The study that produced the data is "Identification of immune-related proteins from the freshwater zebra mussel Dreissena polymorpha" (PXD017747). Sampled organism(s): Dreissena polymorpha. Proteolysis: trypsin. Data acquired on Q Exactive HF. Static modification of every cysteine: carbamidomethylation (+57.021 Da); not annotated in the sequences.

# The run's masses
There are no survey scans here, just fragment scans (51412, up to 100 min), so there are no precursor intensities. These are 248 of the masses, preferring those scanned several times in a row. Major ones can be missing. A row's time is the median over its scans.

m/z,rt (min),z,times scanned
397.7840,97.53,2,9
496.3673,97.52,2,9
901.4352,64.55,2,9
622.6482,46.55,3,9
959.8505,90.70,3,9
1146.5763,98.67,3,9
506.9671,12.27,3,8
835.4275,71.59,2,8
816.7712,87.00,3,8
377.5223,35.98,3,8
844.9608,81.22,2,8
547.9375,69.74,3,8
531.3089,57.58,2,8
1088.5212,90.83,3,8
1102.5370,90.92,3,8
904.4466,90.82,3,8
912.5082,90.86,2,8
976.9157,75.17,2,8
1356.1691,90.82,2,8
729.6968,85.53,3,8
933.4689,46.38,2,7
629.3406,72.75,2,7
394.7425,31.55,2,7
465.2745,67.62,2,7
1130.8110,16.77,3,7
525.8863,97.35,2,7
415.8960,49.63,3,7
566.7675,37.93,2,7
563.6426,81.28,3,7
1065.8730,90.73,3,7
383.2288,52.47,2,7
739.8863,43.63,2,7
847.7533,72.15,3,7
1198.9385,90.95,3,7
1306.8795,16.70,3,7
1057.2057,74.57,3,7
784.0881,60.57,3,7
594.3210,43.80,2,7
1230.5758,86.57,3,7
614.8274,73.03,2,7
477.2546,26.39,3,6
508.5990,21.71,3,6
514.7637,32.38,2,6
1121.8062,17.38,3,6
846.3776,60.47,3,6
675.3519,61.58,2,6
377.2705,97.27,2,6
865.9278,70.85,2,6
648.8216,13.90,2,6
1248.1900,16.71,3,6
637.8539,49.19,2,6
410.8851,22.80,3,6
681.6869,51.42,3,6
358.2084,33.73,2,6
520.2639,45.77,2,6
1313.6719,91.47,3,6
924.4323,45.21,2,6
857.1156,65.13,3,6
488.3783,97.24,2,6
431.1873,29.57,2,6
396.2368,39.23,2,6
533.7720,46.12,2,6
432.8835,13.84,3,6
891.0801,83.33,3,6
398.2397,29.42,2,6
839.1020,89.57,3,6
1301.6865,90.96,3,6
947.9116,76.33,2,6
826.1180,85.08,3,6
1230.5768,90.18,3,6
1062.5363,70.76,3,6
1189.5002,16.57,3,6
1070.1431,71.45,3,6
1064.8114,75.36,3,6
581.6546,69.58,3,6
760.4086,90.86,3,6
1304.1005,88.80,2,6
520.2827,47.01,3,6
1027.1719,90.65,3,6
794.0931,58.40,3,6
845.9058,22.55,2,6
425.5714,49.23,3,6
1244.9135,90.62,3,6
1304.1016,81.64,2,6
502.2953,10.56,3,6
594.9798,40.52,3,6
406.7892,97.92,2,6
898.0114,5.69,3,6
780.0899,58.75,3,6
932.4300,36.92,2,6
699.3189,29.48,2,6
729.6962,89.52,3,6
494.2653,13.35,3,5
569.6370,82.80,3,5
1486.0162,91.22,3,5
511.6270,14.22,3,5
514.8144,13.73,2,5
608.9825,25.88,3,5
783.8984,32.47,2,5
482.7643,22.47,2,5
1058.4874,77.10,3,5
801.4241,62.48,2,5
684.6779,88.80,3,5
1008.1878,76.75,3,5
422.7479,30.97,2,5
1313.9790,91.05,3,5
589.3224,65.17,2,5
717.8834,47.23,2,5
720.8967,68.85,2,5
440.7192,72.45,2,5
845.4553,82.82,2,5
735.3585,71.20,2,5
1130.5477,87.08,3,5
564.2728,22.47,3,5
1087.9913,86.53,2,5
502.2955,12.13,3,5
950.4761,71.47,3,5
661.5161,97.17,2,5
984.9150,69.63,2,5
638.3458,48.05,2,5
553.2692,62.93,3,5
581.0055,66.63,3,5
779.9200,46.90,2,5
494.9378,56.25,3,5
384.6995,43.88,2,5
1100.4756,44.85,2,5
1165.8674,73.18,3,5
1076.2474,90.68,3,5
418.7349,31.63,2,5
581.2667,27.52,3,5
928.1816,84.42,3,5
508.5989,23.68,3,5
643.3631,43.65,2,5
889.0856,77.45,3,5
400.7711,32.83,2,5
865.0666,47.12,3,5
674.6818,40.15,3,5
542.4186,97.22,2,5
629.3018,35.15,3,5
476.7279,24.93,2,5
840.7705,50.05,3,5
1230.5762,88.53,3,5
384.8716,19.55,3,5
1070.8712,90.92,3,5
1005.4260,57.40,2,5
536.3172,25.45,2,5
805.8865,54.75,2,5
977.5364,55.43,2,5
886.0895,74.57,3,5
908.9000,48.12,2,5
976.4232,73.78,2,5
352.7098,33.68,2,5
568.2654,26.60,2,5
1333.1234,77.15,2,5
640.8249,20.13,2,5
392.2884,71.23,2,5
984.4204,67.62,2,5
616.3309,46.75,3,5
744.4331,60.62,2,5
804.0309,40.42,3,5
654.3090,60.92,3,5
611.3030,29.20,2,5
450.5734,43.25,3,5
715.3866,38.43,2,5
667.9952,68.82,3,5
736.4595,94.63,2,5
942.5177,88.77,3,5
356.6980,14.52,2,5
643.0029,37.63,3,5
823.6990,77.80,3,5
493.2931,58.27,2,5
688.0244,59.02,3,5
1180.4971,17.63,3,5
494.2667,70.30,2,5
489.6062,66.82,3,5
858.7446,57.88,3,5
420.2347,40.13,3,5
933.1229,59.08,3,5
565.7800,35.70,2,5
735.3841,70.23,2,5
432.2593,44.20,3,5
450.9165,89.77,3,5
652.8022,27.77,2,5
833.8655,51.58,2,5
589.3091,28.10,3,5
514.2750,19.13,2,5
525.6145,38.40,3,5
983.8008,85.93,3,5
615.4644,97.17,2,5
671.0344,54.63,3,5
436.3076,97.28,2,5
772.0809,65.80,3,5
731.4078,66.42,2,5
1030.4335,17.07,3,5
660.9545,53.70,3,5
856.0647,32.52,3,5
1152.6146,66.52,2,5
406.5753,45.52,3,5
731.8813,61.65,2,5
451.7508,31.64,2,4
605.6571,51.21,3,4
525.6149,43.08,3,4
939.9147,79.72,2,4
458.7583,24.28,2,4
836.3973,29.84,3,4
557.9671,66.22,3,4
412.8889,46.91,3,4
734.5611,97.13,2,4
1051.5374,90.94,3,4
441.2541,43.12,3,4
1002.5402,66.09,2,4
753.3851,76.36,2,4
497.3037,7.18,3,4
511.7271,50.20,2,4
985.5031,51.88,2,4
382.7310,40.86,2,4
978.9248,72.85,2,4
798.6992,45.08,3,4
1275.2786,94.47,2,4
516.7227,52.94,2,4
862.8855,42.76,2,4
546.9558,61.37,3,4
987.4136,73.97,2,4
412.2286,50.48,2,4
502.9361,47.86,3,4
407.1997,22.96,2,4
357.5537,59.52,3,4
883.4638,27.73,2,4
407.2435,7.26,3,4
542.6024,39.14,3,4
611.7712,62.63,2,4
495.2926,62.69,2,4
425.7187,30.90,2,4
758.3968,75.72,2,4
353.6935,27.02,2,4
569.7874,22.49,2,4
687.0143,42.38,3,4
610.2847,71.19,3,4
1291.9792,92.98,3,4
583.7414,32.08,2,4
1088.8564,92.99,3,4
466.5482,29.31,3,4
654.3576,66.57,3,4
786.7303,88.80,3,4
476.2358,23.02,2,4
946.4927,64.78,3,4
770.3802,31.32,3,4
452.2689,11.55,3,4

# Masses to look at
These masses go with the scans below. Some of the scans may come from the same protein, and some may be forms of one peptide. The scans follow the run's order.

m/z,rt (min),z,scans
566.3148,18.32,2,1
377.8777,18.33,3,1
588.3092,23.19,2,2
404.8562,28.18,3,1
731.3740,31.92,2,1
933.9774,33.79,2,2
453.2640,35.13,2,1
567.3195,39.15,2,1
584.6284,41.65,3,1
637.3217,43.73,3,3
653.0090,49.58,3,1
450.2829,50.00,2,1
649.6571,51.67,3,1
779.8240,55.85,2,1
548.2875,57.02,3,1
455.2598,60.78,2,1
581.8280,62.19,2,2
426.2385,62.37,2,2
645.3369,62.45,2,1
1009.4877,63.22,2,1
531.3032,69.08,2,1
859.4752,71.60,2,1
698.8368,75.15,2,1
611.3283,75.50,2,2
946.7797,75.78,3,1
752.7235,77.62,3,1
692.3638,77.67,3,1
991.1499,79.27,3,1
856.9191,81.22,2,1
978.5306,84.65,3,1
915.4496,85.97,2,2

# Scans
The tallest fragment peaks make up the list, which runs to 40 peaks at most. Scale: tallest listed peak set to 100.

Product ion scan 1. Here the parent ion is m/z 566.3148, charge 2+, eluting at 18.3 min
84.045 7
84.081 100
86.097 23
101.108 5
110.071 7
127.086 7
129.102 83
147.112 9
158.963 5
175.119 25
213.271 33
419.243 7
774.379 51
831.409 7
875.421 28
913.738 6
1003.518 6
Fragment matches:
* 84.045 = imm. E-H2O
* 84.081 = imm. K-NH3
* 86.097 = imm. L/I
* 101.108 = a1
* 175.119 = y1
* 419.243 = y3
* 774.379 = y6
* 875.421 = y7
* 1003.518 = y8
Sequence: KKTPEEMLR
Est. probability: 99%
Not ruled out: -

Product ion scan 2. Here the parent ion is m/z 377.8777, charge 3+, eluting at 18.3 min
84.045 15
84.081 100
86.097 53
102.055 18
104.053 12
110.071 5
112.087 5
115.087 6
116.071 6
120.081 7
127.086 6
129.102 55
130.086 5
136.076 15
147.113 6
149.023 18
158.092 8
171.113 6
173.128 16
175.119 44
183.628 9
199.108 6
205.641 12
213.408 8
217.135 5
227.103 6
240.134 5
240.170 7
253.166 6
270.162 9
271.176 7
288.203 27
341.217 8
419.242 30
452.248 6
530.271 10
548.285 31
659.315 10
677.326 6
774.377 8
The same neutral mass as scan 1, in a different charge state and at about the same time. Shared peaks include scan 1's y1, y3 and y6.
Fragment matches:
* 84.045 = imm. E-H2O
* 84.081 = imm. K-NH3
* 86.097 = imm. L/I
* 102.055 = imm. E
* 104.053 = imm. M
* 112.087 = imm. R-NH3
* 129.102 = b2++
* 158.092 = y1-NH3
* 171.113 = b3-NH3++
* 175.119 = y1
* 199.108 = internal TP
* 227.103 = internal PE
* 240.170 = b2-NH3
* 271.176 = y2-NH3
* 288.203 = y2
* 341.217 = b3-NH3
* 419.242 = y3
* 530.271 = y4-H2O
* 548.285 = y4
* 659.315 = y5-H2O
* 677.326 = y5
* 774.377 = y6
Sequence: KKTPEEMLR
Est. probability: 99%
Not ruled out: -

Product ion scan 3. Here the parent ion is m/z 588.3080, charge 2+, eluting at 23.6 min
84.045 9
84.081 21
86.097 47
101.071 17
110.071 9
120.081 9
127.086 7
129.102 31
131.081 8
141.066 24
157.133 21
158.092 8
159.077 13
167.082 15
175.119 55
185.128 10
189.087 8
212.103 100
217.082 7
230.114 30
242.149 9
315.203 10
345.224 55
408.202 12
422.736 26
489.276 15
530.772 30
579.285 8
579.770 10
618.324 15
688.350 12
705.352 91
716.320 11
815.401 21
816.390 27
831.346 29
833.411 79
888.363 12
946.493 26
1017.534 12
Fragment matches:
* 84.045 = imm. E-H2O
* 86.097 = imm. L/I
* 101.071 = imm. Q
* 131.081 = a2
* 141.066 = b2-H2O
* 157.133 = internal AL-CO
* 158.092 = y1-NH3
* 159.077 = b2
* 175.119 = y1
* 185.128 = internal AL
* 189.087 = internal SE-CO
* 212.103 = b3-H2O
* 217.082 = internal SE
* 230.114 = b3
* 242.149 = internal LQ
* 408.202 = y7-H2O++
* 489.276 = y4
* 618.324 = y5
* 705.352 = y6
* 815.401 = y7-H2O
* 816.390 = y7-NH3
* 833.411 = y7
* 946.493 = y8
* 1017.534 = y9
Sequence: GTALQSENTVR
Est. probability: 90%
Not ruled out: -

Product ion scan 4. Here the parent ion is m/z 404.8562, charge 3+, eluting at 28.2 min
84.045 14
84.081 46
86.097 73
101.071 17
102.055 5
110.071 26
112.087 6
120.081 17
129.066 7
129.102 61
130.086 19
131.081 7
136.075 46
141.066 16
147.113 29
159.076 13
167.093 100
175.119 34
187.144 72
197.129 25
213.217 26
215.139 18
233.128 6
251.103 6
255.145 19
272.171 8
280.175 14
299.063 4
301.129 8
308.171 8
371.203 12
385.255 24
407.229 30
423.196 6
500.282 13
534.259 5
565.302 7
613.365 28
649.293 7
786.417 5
Fragment matches:
* 84.081 = imm. K-NH3
* 86.097 = imm. L/I
* 110.071 = imm. H
* 129.102 = y1-H2O
* 130.086 = y1-NH3
* 136.075 = imm. Y
* 147.113 = y1
* 187.144 = a2
* 197.129 = b2-H2O
* 215.139 = b2
* 371.203 = y3
* 649.293 = y5
Sequence: TLADYDYHSK
Est. probability: 99%
Not ruled out: -

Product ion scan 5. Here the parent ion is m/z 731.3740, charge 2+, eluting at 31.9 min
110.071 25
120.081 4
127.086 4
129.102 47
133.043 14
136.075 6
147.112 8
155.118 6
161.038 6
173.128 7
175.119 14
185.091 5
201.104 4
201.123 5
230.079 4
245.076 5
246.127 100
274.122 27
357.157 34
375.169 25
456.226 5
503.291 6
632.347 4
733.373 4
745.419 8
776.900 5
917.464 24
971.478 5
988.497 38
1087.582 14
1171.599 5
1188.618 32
Fragment matches:
* 129.102 = y1-H2O
* 133.043 = a1
* 147.112 = y1
* 173.128 = internal TV-CO
* 201.123 = internal TV
* 246.127 = a2
* 274.122 = b2
* 357.157 = b3-H2O
* 375.169 = b3
* 456.226 = b4-H2O
* 503.291 = y4
* 632.347 = y5
* 745.419 = y6
* 917.464 = y8
* 971.478 = y9-NH3
* 988.497 = y9
* 1087.582 = y10
* 1171.599 = y11-NH3
* 1188.618 = y11
Sequence: CITVAGDLENNKK
Est. probability: 99%
Not ruled out: -

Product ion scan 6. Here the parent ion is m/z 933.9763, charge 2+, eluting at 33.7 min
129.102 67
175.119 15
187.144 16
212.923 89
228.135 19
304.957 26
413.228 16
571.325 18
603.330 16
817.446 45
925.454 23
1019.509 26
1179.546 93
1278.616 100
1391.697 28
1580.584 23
Fragment matches:
* 129.102 = a2
* 175.119 = y1
* 228.135 = b3
* 571.325 = b6-H2O
* 925.454 = parent-NH3++
* 1019.509 = y8
* 1179.546 = y9
* 1278.616 = y10
* 1391.697 = y11
Sequence: VGAFTIVCSDKKEQER
Est. probability: 90%
Not ruled out: -

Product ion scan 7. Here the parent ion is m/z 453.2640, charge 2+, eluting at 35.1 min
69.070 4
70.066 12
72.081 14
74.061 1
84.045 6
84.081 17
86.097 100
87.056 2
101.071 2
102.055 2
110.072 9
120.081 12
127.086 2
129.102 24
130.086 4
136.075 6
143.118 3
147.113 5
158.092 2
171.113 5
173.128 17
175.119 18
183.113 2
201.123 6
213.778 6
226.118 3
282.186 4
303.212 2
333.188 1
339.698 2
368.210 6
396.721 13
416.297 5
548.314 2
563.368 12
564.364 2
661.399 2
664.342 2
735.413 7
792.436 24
Fragment matches:
* 84.081 = imm. K-NH3
* 86.097 = imm. L/I
* 120.081 = imm. F
* 143.118 = a2
* 158.092 = y1-NH3
* 171.113 = b2
* 175.119 = y1
* 282.186 = y4++
* 303.212 = y2
* 339.698 = y5++
* 368.210 = y6++
* 396.721 = y7++
* 416.297 = y3
* 563.368 = y4
* 735.413 = y6
* 792.436 = y7
Sequence: IGGDFLKR
Est. probability: 99%
Not ruled out: -

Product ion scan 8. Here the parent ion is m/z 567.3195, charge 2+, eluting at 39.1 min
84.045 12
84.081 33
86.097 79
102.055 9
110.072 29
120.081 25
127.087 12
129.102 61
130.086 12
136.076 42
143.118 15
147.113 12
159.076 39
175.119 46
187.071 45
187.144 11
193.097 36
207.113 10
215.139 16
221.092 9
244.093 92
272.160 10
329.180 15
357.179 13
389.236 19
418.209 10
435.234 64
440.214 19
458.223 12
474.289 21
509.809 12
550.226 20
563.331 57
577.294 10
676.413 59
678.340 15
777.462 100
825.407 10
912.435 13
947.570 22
Fragment matches:
* 84.081 = imm. K-NH3
* 86.097 = imm. L/I
* 136.076 = imm. Y
* 159.076 = a2
* 175.119 = y1
* 187.071 = b2
* 187.144 = internal LT-CO
* 215.139 = internal LT
* 244.093 = b3
* 272.160 = internal GLT
* 329.180 = a4
* 357.179 = b4
* 389.236 = y6++
* 418.209 = y3-NH3
* 435.234 = y3
* 440.214 = b5-H2O
* 458.223 = b5
* 474.289 = y8++
* 509.809 = y9++
* 563.331 = y4
* 676.413 = y5
* 777.462 = y6
* 947.570 = y8
Sequence: DAGLTIKPYR
Est. probability: 99%
Not ruled out: -

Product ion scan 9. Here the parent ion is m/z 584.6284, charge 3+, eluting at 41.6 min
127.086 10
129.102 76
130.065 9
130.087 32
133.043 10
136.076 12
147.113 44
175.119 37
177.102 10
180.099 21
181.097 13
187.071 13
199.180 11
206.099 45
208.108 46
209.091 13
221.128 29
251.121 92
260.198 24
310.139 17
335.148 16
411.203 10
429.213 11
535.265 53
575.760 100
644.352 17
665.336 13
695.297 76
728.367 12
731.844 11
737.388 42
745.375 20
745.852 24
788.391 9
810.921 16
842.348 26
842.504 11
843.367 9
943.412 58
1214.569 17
Fragment matches:
* 129.102 = y1-H2O
* 130.087 = y1-NH3
* 147.113 = y1
* 251.121 = a2
* 260.198 = y2
* 429.213 = internal QQTA
* 644.352 = y12++
* 737.388 = y14++
* 810.921 = y15++
Sequence: MFGEATDRVGQQTALK
Est. probability: 90%
Not ruled out: -

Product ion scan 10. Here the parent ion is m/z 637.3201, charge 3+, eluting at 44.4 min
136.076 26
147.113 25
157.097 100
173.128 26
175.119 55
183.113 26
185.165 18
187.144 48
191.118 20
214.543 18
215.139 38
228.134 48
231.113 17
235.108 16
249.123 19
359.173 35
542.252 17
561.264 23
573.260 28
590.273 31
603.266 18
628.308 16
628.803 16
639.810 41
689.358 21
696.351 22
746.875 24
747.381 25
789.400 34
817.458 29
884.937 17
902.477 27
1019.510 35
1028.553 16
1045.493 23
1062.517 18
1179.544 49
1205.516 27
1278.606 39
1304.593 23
Fragment matches: -
Sequence: no reliable match

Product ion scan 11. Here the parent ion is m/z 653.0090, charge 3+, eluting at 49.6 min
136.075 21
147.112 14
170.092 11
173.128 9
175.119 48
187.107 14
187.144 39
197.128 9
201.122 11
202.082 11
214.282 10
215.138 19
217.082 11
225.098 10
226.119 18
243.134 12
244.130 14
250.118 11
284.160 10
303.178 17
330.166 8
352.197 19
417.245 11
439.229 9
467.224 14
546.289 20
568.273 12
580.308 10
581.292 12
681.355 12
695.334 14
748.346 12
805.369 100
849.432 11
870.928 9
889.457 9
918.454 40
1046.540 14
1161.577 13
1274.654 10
Fragment matches:
* 175.119 = y1
* 187.144 = a2
* 197.128 = b2-H2O
* 215.138 = b2
* 217.082 = internal SE
* 225.098 = internal HS
* 243.134 = internal EI
* 244.130 = internal DK
* 330.166 = internal SEI
* 352.197 = b3
* 417.245 = y3
* 439.229 = b4
* 467.224 = internal IHSE
* 546.289 = y4
* 568.273 = b5
* 581.292 = y10++
* 681.355 = b6
* 748.346 = y6
* 805.369 = y7
* 870.928 = y15++
* 918.454 = y8
* 1046.540 = y9
* 1161.577 = y10
* 1274.654 = y11
Sequence: TIHSEIIDKIGSDEIER with an M+2 precursor
Est. probability: 99%
Not ruled out: -

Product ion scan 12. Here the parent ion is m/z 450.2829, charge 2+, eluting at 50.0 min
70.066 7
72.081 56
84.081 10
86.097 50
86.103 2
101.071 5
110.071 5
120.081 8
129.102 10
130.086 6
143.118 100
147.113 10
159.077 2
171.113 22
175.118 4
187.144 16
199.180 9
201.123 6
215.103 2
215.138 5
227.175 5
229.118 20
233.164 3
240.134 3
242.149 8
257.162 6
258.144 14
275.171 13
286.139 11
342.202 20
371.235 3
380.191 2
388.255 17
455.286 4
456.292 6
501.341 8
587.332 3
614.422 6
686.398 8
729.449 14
Fragment matches:
* 72.081 = imm. V
* 84.081 = imm. K-NH3
* 86.097 = imm. L/I
* 101.071 = imm. Q
* 129.102 = y1-H2O
* 130.086 = y1-NH3
* 143.118 = a2
* 147.113 = y1
* 171.113 = b2
* 199.180 = internal LI-CO
* 201.123 = internal DL-CO
* 215.103 = internal VD
* 227.175 = internal LI
* 229.118 = internal DL
* 242.149 = internal LQ
* 257.162 = y2-H2O
* 258.144 = a3
* 275.171 = y2
* 286.139 = b3
* 342.202 = internal DLI
* 388.255 = y3
* 455.286 = internal DLIL
* 501.341 = y4
* 614.422 = y5
* 729.449 = y6
Sequence: AVDLILQK
Est. probability: 99%
Not ruled out: -

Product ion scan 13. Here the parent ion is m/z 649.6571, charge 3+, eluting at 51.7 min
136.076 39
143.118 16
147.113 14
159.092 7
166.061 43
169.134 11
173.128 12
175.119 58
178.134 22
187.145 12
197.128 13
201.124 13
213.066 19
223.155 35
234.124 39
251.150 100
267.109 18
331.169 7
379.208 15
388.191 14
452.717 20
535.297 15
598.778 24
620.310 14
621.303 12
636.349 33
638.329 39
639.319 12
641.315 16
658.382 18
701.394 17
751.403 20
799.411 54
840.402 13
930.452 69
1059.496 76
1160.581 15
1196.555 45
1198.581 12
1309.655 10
Fragment matches:
* 136.076 = imm. Y
* 175.119 = y1
* 223.155 = a2
* 251.150 = b2
* 267.109 = internal HE
* 379.208 = b3
* 535.297 = y4
* 598.778 = y9++
* 620.310 = b6-H2O
* 621.303 = b6-NH3
* 636.349 = y5
* 638.329 = b6
* 751.403 = b7
* 799.411 = y6
* 840.402 = y14-NH3++
* 930.452 = y7
* 1059.496 = y8
* 1196.555 = y9
* 1309.655 = y10
Sequence: LHQSTALHEMYTFVNR
Est. probability: 99%
Not ruled out: -

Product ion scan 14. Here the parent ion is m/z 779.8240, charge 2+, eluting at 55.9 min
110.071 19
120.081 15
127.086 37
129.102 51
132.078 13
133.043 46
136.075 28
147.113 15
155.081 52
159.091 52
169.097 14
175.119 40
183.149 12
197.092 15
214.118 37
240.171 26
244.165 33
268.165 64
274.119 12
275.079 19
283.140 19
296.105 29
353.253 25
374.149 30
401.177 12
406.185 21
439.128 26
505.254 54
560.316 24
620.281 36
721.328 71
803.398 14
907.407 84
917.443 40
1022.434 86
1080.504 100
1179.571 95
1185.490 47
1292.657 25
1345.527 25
Fragment matches:
* 133.043 = imm. C(cam)
* 136.075 = imm. Y
* 159.091 = imm. W
* 175.119 = y1
* 197.092 = b2-NH3
* 214.118 = b2
* 275.079 = internal NC
* 374.149 = b3
* 406.185 = y3
* 439.128 = internal CYD
* 505.254 = y4
* 620.281 = y5
* 721.328 = y6
* 907.407 = y7
* 1022.434 = y8
* 1185.490 = y9
* 1345.527 = y10
Sequence: VNCYDWTDVCAR
Est. probability: 99%
Not ruled out: -
Likely interfering peptide: GPLIVYNQDNGLTR [z=2] - b2 155.081, b3 268.165, y5 560.316, y7 803.398, y8 917.443, y9 1080.504, y10 1179.571, y11 1292.657

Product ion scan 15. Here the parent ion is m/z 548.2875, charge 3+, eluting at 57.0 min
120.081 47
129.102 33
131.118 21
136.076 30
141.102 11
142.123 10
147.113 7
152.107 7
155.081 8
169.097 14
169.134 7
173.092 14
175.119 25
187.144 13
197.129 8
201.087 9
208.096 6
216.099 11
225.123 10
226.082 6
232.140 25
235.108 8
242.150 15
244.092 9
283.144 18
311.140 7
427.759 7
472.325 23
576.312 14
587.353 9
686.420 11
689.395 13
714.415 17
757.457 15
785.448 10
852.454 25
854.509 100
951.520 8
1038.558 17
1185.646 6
Fragment matches:
* 120.081 = imm. F
* 136.076 = imm. Y
* 175.119 = y1
* 187.144 = a2
* 197.129 = b2-H2O
* 232.140 = y2
* 576.312 = y5
* 689.395 = y6
* 852.454 = y7
* 951.520 = y8
* 1038.558 = y9
Sequence: LTNEFSVYLTKDGR
Est. probability: 99%
Not ruled out: -

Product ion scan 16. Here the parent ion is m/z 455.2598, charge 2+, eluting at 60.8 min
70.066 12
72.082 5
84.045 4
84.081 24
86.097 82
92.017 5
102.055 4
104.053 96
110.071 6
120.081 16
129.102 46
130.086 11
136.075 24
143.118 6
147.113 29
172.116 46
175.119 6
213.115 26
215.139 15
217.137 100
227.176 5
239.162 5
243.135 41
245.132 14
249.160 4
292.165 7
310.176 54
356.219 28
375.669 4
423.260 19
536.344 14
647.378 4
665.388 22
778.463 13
Fragment matches:
* 84.045 = imm. E-H2O
* 84.081 = imm. K-NH3
* 86.097 = imm. L/I
* 102.055 = imm. E
* 104.053 = imm. M
* 129.102 = y1-H2O
* 130.086 = y1-NH3
* 136.075 = imm. Y
* 147.113 = y1
* 215.139 = internal LE-CO
* 217.137 = a2
* 227.176 = internal IL
* 243.135 = internal LE
* 245.132 = b2
* 292.165 = y2-H2O
* 310.176 = y2
* 356.219 = internal LEI
* 423.260 = y3
* 536.344 = y4
* 647.378 = y5-H2O
* 665.388 = y5
* 778.463 = y6
Sequence: MLEILYK
Est. probability: 99%
Not ruled out: -

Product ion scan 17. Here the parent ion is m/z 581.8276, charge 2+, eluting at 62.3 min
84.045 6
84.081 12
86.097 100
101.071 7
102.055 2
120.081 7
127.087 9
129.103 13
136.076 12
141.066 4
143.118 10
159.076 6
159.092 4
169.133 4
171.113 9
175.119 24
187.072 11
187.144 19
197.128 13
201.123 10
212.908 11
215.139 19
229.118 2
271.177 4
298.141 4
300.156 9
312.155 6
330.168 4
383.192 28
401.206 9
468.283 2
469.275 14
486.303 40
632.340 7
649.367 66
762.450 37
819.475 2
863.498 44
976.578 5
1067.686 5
Fragment matches:
* 86.097 = imm. L/I
* 136.076 = imm. Y
* 159.076 = a2
* 175.119 = y1
* 187.072 = b2
* 187.144 = internal IT-CO
* 197.128 = internal IT-H2O
* 201.123 = internal DI-CO
* 215.139 = internal IT
* 229.118 = internal DI
* 271.177 = y2-NH3
* 300.156 = b3
* 312.155 = internal DIT-H2O
* 330.168 = internal DIT
* 383.192 = b4-H2O
* 401.206 = b4
* 469.275 = y4-NH3
* 486.303 = y4
* 632.340 = y5-NH3
* 649.367 = y5
* 762.450 = y6
* 863.498 = y7
* 976.578 = y8
Sequence: ADITIYPTLR
Est. probability: 99%
Not ruled out: -

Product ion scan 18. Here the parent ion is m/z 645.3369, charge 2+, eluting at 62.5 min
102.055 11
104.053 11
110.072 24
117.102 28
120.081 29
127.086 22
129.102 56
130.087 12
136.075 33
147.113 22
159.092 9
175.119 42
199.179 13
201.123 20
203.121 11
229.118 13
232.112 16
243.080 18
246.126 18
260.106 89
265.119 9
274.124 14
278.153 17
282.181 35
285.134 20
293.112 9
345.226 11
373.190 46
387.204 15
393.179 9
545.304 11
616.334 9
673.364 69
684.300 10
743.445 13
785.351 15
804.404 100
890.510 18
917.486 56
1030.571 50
Fragment matches:
* 102.055 = imm. E
* 104.053 = imm. M
* 175.119 = y1
* 232.112 = a2
* 246.126 = internal CL-CO
* 260.106 = b2
* 274.124 = internal CL
* 345.226 = y3
* 373.190 = b3
* 387.204 = internal CLI
* 545.304 = y5
* 673.364 = y7
* 804.404 = y8
* 917.486 = y9
* 1030.571 = y10
Sequence: VCLIMGAAEAVR
Est. probability: 99%
Not ruled out: -

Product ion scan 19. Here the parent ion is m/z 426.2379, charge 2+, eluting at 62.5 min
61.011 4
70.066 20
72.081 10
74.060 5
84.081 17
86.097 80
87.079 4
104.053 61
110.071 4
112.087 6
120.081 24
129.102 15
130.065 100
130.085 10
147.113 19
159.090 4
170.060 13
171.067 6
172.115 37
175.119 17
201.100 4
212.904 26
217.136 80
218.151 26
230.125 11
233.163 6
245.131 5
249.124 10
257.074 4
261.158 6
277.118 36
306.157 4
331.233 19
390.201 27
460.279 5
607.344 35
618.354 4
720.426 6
Fragment matches:
* 84.081 = imm. K-NH3
* 86.097 = imm. L/I
* 104.053 = imm. M
* 120.081 = imm. F
* 129.102 = y1-H2O
* 130.085 = y1-NH3
* 147.113 = y1
* 217.136 = a2
* 218.151 = y2
* 233.163 = internal LF-CO
* 245.131 = b2
* 249.124 = internal FE-CO
* 261.158 = internal LF
* 277.118 = internal FE
* 331.233 = y3
* 390.201 = internal LFE
* 460.279 = y4
* 607.344 = y5
* 720.426 = y6
Sequence: MLFELAK
Est. probability: 99%
Not ruled out: -

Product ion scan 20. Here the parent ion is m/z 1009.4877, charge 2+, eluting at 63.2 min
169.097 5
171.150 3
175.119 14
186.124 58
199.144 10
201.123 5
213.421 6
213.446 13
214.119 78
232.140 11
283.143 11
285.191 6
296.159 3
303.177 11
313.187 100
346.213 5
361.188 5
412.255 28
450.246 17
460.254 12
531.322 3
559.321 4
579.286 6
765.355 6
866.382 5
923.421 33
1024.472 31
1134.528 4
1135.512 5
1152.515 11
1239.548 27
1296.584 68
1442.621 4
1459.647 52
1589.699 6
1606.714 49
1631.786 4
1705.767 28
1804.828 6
Fragment matches:
* 171.150 = internal VV-CO
* 175.119 = y1
* 186.124 = a2
* 199.144 = internal VV
* 214.119 = b2
* 232.140 = y2
* 285.191 = a3
* 296.159 = b3-NH3
* 303.177 = y3
* 313.187 = b3
* 346.213 = internal VVF
* 412.255 = b4
* 450.246 = y4
* 559.321 = b5
* 579.286 = y5
* 765.355 = y7
* 923.421 = y9
* 1024.472 = y10
* 1134.528 = y11-H2O
* 1135.512 = y11-NH3
* 1152.515 = y11
* 1239.548 = y12
* 1296.584 = y13
* 1442.621 = y14-NH3
* 1459.647 = y14
* 1589.699 = y15-NH3
* 1606.714 = y15
* 1705.767 = y16
* 1804.828 = y17
Sequence: NVVVFYGSQTGTGEEFAGR
Est. probability: 99%
Not ruled out: -

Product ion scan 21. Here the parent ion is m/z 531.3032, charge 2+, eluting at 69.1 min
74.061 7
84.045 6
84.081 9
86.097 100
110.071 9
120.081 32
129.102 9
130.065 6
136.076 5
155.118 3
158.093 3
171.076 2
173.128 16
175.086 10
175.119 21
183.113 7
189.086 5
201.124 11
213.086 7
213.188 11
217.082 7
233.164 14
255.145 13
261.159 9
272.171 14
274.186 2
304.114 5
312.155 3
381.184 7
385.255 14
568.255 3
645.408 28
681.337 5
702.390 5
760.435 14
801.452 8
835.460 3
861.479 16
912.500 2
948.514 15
Fragment matches:
* 74.061 = imm. T
* 86.097 = imm. L/I
* 120.081 = imm. F
* 158.093 = y1-NH3
* 171.076 = internal ST-H2O
* 173.128 = a2
* 175.119 = y1
* 183.113 = b2-H2O
* 189.086 = internal ST
* 201.124 = b2
* 217.082 = internal TD
* 233.164 = internal LF-CO
* 255.145 = y2-NH3
* 261.159 = internal LF
* 272.171 = y2
* 304.114 = internal STD
* 385.255 = y3
* 645.408 = y5
* 760.435 = y6
* 861.479 = y7
* 948.514 = y8
Sequence: LSTDLFLPR
Est. probability: 99%
Not ruled out: -

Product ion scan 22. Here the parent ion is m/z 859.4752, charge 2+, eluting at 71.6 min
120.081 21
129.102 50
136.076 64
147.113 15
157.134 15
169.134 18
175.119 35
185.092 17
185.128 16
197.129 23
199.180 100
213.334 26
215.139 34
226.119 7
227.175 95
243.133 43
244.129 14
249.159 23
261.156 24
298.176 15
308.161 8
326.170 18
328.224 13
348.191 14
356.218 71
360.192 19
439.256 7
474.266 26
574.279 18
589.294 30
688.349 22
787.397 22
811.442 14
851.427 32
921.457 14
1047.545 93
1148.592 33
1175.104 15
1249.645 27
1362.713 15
Fragment matches:
* 129.102 = y1-H2O
* 136.076 = imm. Y
* 147.113 = y1
* 169.134 = internal PV-CO
* 197.129 = internal PV
* 199.180 = a2
* 215.139 = internal LT
* 227.175 = b2
* 243.133 = internal LE
* 244.129 = y2-NH3
* 261.156 = y2
* 298.176 = internal TPV
* 328.224 = a3
* 356.218 = b3
* 360.192 = internal PVY
* 474.266 = y4
* 589.294 = y5
* 851.427 = y7
* 1047.545 = y9
* 1148.592 = y10
* 1249.645 = y11
* 1362.713 = y12
Sequence: LLELTTPVYVDNVNK
Est. probability: 99%
Not ruled out: -

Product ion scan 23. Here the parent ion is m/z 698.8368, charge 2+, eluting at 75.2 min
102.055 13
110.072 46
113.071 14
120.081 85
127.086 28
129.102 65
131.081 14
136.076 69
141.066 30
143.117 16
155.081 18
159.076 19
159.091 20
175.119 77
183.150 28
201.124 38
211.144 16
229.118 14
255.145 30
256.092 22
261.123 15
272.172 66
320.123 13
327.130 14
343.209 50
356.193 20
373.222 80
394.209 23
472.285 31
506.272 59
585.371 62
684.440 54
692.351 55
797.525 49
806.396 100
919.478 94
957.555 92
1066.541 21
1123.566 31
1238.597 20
Fragment matches:
* 120.081 = imm. F
* 131.081 = a2
* 136.076 = imm. Y
* 141.066 = b2-H2O
* 159.076 = b2
* 159.091 = imm. W
* 175.119 = y1
* 255.145 = y2-NH3
* 256.092 = b3-H2O
* 272.172 = y2
* 320.123 = internal DGF
* 343.209 = y3
* 506.272 = y4
* 692.351 = y5
* 806.396 = y6
* 919.478 = y7
* 1066.541 = y8
* 1123.566 = y9
* 1238.597 = y10
Sequence: GTDGFLNWYAPR
Est. probability: 99%
Not ruled out: -

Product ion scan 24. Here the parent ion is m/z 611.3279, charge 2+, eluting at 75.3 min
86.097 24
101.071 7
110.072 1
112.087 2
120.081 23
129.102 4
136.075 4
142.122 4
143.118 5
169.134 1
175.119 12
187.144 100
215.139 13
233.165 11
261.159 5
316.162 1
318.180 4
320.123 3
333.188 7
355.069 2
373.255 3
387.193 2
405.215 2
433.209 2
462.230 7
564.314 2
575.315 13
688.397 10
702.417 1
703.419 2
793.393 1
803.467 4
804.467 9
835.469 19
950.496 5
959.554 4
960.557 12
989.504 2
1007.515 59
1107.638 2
Fragment matches:
* 86.097 = imm. L/I
* 112.087 = imm. R-NH3
* 120.081 = imm. F
* 175.119 = y1
* 187.144 = a2
* 215.139 = b2
* 316.162 = y3-NH3
* 320.123 = internal GDF
* 333.188 = y3
* 433.209 = internal IGDF
* 462.230 = y4
* 575.315 = y5
* 688.397 = y6
* 835.469 = y7
* 950.496 = y8
* 989.504 = y9-H2O
* 1007.515 = y9
Sequence: TIGDFLLESAR
Est. probability: 99%
Not ruled out: -
Likely interfering peptide: LFGVTTLDVVR [z=2] - b2 261.159, b3 318.180, y3 373.255, y6 702.417, y7 803.467, y9 959.554

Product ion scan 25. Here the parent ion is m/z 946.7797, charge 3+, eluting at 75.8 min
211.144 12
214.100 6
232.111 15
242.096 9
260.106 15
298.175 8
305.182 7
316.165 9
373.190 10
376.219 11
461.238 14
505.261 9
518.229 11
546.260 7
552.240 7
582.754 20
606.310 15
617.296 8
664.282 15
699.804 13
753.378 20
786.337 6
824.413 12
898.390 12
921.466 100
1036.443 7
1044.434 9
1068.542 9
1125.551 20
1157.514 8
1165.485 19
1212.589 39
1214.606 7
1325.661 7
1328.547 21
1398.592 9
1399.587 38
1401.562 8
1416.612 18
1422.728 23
Fragment matches:
* 211.144 = internal PI
* 232.111 = a2
* 242.096 = b2-H2O
* 260.106 = b2
* 298.175 = internal PIS
* 305.182 = y3
* 316.165 = internal FPA
* 373.190 = b3
* 376.219 = y4
* 461.238 = y9++
* 505.261 = y5
* 518.229 = b9-H2O++
* 582.754 = b10-H2O++
* 606.310 = y6
* 617.296 = internal PAFTEA
* 664.282 = b11-H2O++
* 699.804 = b12-H2O++
* 753.378 = y7
* 824.413 = y8
* 898.390 = b8-H2O
* 921.466 = y9
* 1036.443 = b9-NH3
* 1068.542 = y10
* 1125.551 = y11
* 1165.485 = b10-NH3
* 1212.589 = y12
* 1325.661 = y13
* 1328.547 = b11-NH3
* 1398.592 = b12-H2O
* 1399.587 = b12-NH3
* 1416.612 = b12
* 1422.728 = y14
Sequence: QMIEEGLDHEYAPISGFPAFTEASAK
Est. probability: 99%
Not ruled out: -

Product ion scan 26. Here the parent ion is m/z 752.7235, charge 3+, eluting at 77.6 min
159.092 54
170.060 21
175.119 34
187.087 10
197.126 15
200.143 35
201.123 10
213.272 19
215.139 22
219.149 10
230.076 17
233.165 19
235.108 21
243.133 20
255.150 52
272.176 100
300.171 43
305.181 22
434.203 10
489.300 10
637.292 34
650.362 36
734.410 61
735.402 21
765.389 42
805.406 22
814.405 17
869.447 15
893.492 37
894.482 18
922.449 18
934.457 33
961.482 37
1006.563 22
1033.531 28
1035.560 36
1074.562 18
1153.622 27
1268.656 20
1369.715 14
Fragment matches:
* 159.092 = imm. W
* 175.119 = y1
* 197.126 = internal IT-H2O
* 215.139 = internal IT
* 272.176 = a2
* 300.171 = b2
* 650.362 = y5
* 765.389 = y6
* 805.406 = y14-H2O++
* 814.405 = y14++
* 893.492 = y7
* 1006.563 = y8
* 1153.622 = y9
* 1268.656 = y10
* 1369.715 = y11
Sequence: WLITNGNSTDFLKDYIQAR with an M+1 precursor
Est. probability: 65%
Not ruled out: WLITN(+0.98)GNSTDFLKDYIQAR - 30%

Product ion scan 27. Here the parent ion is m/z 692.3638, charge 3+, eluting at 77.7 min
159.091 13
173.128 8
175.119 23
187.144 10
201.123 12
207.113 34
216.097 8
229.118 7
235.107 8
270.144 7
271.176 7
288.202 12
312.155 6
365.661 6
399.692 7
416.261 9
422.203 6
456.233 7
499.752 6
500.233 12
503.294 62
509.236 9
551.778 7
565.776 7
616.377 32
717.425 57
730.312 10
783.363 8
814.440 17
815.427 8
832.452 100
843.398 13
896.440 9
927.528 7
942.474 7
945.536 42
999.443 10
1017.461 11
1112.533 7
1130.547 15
Fragment matches:
* 173.128 = internal LS-CO
* 175.119 = y1
* 201.123 = internal LS
* 207.113 = a2
* 216.097 = internal SQ
* 229.118 = internal DL
* 235.107 = b2
* 271.176 = y2-NH3
* 288.202 = y2
* 365.661 = b6++
* 416.261 = y3
* 422.203 = b7++
* 500.233 = b9-H2O++
* 503.294 = y4
* 509.236 = b9++
* 565.776 = b10++
* 616.377 = y5
* 717.425 = y6
* 730.312 = b6
* 814.440 = y7-H2O
* 815.427 = y7-NH3
* 832.452 = y7
* 843.398 = b7
* 927.528 = y8-H2O
* 942.474 = b17-NH3++
* 945.536 = y8
* 999.443 = b9-H2O
* 1017.461 = b9
* 1112.533 = b10-H2O
* 1130.547 = b10
Sequence: AYKDHDLSSLLDTLSQIR
Est. probability: 99%
Not ruled out: -

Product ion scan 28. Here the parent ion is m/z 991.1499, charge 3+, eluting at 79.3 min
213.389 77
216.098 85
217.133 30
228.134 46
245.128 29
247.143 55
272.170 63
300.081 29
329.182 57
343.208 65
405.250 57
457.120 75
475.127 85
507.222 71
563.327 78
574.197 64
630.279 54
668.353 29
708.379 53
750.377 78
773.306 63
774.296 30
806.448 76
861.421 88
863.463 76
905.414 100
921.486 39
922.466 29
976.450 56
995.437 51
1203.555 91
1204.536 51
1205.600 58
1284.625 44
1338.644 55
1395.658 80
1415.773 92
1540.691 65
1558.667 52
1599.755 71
Fragment matches:
* 405.250 = b3
* 563.327 = y5
* 806.448 = y7
* 921.486 = y8
* 1338.644 = y12
* 1395.658 = y13
* 1599.755 = y15
Sequence: KLYPFFDVAYQGFGSGCIDKDAFGLR
Est. probability: 90%
Not ruled out: -

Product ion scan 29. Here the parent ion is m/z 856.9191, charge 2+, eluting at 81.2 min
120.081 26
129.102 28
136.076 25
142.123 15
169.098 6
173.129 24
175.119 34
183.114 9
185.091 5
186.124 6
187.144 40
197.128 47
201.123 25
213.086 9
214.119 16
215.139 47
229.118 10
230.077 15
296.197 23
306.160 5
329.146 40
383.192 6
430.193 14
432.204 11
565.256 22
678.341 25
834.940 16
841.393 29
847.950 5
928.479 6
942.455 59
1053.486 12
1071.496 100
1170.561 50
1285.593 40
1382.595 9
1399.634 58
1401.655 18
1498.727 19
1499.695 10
Fragment matches:
* 136.076 = imm. Y
* 173.129 = internal TV-CO
* 175.119 = y1
* 183.114 = internal TV-H2O
* 186.124 = internal VN-CO
* 187.144 = a2
* 197.128 = b2-H2O
* 201.123 = internal TV
* 214.119 = internal VN
* 215.139 = b2
* 229.118 = internal VE
* 230.077 = internal ND
* 296.197 = b3-H2O
* 306.160 = y2
* 329.146 = internal VND
* 430.193 = internal TVND
* 565.256 = y4
* 678.341 = y5
* 942.455 = y7
* 1053.486 = y8-H2O
* 1071.496 = y8
* 1170.561 = y9
* 1285.593 = y10
* 1399.634 = y11
Sequence: ITVNDVETYLCVMR
Est. probability: 99%
Not ruled out: -

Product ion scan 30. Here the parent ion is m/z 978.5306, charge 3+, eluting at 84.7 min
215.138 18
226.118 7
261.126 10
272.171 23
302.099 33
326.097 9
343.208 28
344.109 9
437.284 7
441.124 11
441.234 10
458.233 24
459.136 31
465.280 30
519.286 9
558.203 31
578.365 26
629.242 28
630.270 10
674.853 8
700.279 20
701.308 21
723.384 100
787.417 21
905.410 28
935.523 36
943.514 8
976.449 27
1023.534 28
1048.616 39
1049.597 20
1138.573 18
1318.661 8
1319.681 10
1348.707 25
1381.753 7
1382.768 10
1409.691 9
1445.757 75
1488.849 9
Fragment matches:
* 215.138 = b2
* 272.171 = y2
* 441.234 = internal PTLE
* 465.280 = b4
* 578.365 = b5
* 674.853 = y11++
* 723.384 = y12++
* 787.417 = y6
* 935.523 = b8
* 943.514 = y16++
* 1023.534 = y8
* 1048.616 = b9
* 1138.573 = y9
* 1348.707 = y11
* 1445.757 = y12
* 1488.849 = b13
Sequence: TILHILEDLPTLEPPIDHVCELLPR
Est. probability: 90%
Not ruled out: -

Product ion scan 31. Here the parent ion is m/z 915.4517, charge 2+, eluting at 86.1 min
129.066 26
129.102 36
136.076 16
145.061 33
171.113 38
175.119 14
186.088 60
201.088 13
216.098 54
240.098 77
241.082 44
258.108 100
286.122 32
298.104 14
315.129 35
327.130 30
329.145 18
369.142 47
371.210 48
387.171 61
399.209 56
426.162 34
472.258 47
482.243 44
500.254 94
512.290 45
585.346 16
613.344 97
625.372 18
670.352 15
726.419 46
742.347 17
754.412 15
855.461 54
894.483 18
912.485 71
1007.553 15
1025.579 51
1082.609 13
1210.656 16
Fragment matches:
* 129.066 = internal AG
* 145.061 = y2-H2O
* 171.113 = a2
* 186.088 = internal GQ
* 201.088 = internal EA
* 216.098 = y3-H2O
* 240.098 = internal QE-H2O
* 258.108 = internal QE
* 286.122 = internal PMG
* 315.129 = internal GQE
* 329.145 = internal QEA
* 387.171 = b4
* 399.209 = internal PMGI
* 472.258 = a5
* 482.243 = b5-H2O
* 500.254 = b5
* 512.290 = internal PMGII
* 585.346 = a6
* 613.344 = b6
* 625.372 = internal PMGIIL
* 726.419 = b7
* 855.461 = b8
* 894.483 = b9-H2O
* 912.485 = b9
* 1007.553 = b10-H2O
* 1025.579 = b10
* 1082.609 = b11
* 1210.656 = b12
Sequence: TPMGIILEGLGQEQEAGS
Est. probability: 99%
Not ruled out: -

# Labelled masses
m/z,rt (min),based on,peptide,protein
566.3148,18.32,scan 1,KKTPEEMLR,Charged multivesicular body protein 2a (A0A9D4RLJ9)
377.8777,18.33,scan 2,KKTPEEMLR,Charged multivesicular body protein 2a (A0A9D4RLJ9)
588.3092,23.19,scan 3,GTALQSENTVR,Uncharacterized protein (A0A9D4S366)
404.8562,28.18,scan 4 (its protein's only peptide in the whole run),TLADYDYHSK,Uncharacterized protein (A0A9D3YW86) (rests on one peptide)
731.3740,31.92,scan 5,CITVAGDLENNKK,K Homology domain-containing protein (A0A9D4L6N8)
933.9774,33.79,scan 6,VGAFTIVCSDKKEQER,Aspartate aminotransferase (A0A9D4E5F0)
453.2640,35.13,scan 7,IGGDFLKR,Aspartate aminotransferase (A0A9D4E5F0)
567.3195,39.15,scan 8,DAGLTIKPYR,Aspartate aminotransferase (A0A9D4E5F0)
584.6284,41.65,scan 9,MFGEATDRVGQQTALK,Thioredoxin domain-containing protein (A0A9D4QXI4)
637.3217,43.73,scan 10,unlabelled,-
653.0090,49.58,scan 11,TIHSEIIDKIGSDEIER with an M+2 precursor,Uncharacterized protein (A0A9D4S366)
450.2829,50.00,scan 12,AVDLILQK,K Homology domain-containing protein (A0A9D4L6N8)
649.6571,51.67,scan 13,LHQSTALHEMYTFVNR,Sema domain-containing protein (A0A9D4S779)
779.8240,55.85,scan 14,VNCYDWTDVCAR,Thioredoxin domain-containing protein (A0A9D4QXI4)
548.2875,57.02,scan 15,LTNEFSVYLTKDGR,Aspartate aminotransferase (A0A9D4E5F0)
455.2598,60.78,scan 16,MLEILYK,Sema domain-containing protein (A0A9D4S779)
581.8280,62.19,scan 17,ADITIYPTLR,Thioredoxin domain-containing protein (A0A9D4QXI4)
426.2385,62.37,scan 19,MLFELAK,Uncharacterized protein (A0A9D4S366)
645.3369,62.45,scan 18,VCLIMGAAEAVR,K Homology domain-containing protein (A0A9D4L6N8)
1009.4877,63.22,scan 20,NVVVFYGSQTGTGEEFAGR,NADPH--cytochrome P450 reductase (A0A9D4MY10)
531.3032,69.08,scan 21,LSTDLFLPR,Sema domain-containing protein (A0A9D4S779)
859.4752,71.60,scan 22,LLELTTPVYVDNVNK,Thioredoxin domain-containing protein (A0A9D4QXI4)
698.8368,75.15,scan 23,GTDGFLNWYAPR,Uncharacterized protein (A0A9D4S366)
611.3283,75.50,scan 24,TIGDFLLESAR,PRA1 family protein (A0A9D4GLI1)
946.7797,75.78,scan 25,QMIEEGLDHEYAPISGFPAFTEASAK,Aspartate aminotransferase (A0A9D4E5F0)
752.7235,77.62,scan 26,WLITNGNSTDFLKDYIQAR with an M+1 precursor (uncertain),Exocyst complex component 7 (A0A9D4RK87)
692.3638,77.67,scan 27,AYKDHDLSSLLDTLSQIR,non-specific serine/threonine protein kinase (A0A9D4K0U8)
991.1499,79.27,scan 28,KLYPFFDVAYQGFGSGCIDKDAFGLR,Aspartate aminotransferase (A0A9D4E5F0)
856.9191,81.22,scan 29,ITVNDVETYLCVMR,1-phosphatidylinositol-5-phosphate 4-kinase (A0A9D4CAY5)
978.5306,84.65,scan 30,TILHILEDLPTLEPPIDHVCELLPR,NADPH--cytochrome P450 reductase (A0A9D4MY10)
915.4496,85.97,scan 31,TPMGIILEGLGQEQEAGS,PRA1 family protein (A0A9D4GLI1)

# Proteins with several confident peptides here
- Scans 3, 11, 19 and 23: 4 peptides of Uncharacterized protein (DPMN_012818, A0A9D4S366). These scans cover residues 142-152, 653-669, 701-712 and 729-735 of its 943 residues.
- Scans 5, 12 and 18: 3 peptides of K Homology domain-containing protein (DPMN_093923, A0A9D4L6N8). These scans cover residues 79-90 and 169-189 of its 541 residues.
- Scans 6, 7, 8, 15, 25 and 28: 6 peptides of Aspartate aminotransferase (DPMN_173417, A0A9D4E5F0). These scans cover residues 86-111, 140-147, 171-180, 237-262, 288-303 and 394-407 of its 437 residues.
- Scans 9, 14, 17 and 22: 4 peptides of Thioredoxin domain-containing protein (DPMN_088723, A0A9D4QXI4). These scans cover residues 67-82, 86-107 and 133-147 of its 312 residues.
- Scans 13, 16 and 21: 3 peptides of Sema domain-containing protein (DPMN_017319, A0A9D4S779). These scans cover residues 1143-1149, 1266-1274 and 1433-1448 of its 1489 residues.
- Scans 20 and 30: 2 peptides of NADPH--cytochrome P450 reductase (DPMN_010013, A0A9D4MY10). These scans cover residues 78-96 and 424-448 of its 673 residues.
- Scans 24 and 31: 2 peptides of PRA1 family protein (DPMN_117615, A0A9D4GLI1). These scans cover residues 14-24 and 164-181 of its 181 residues.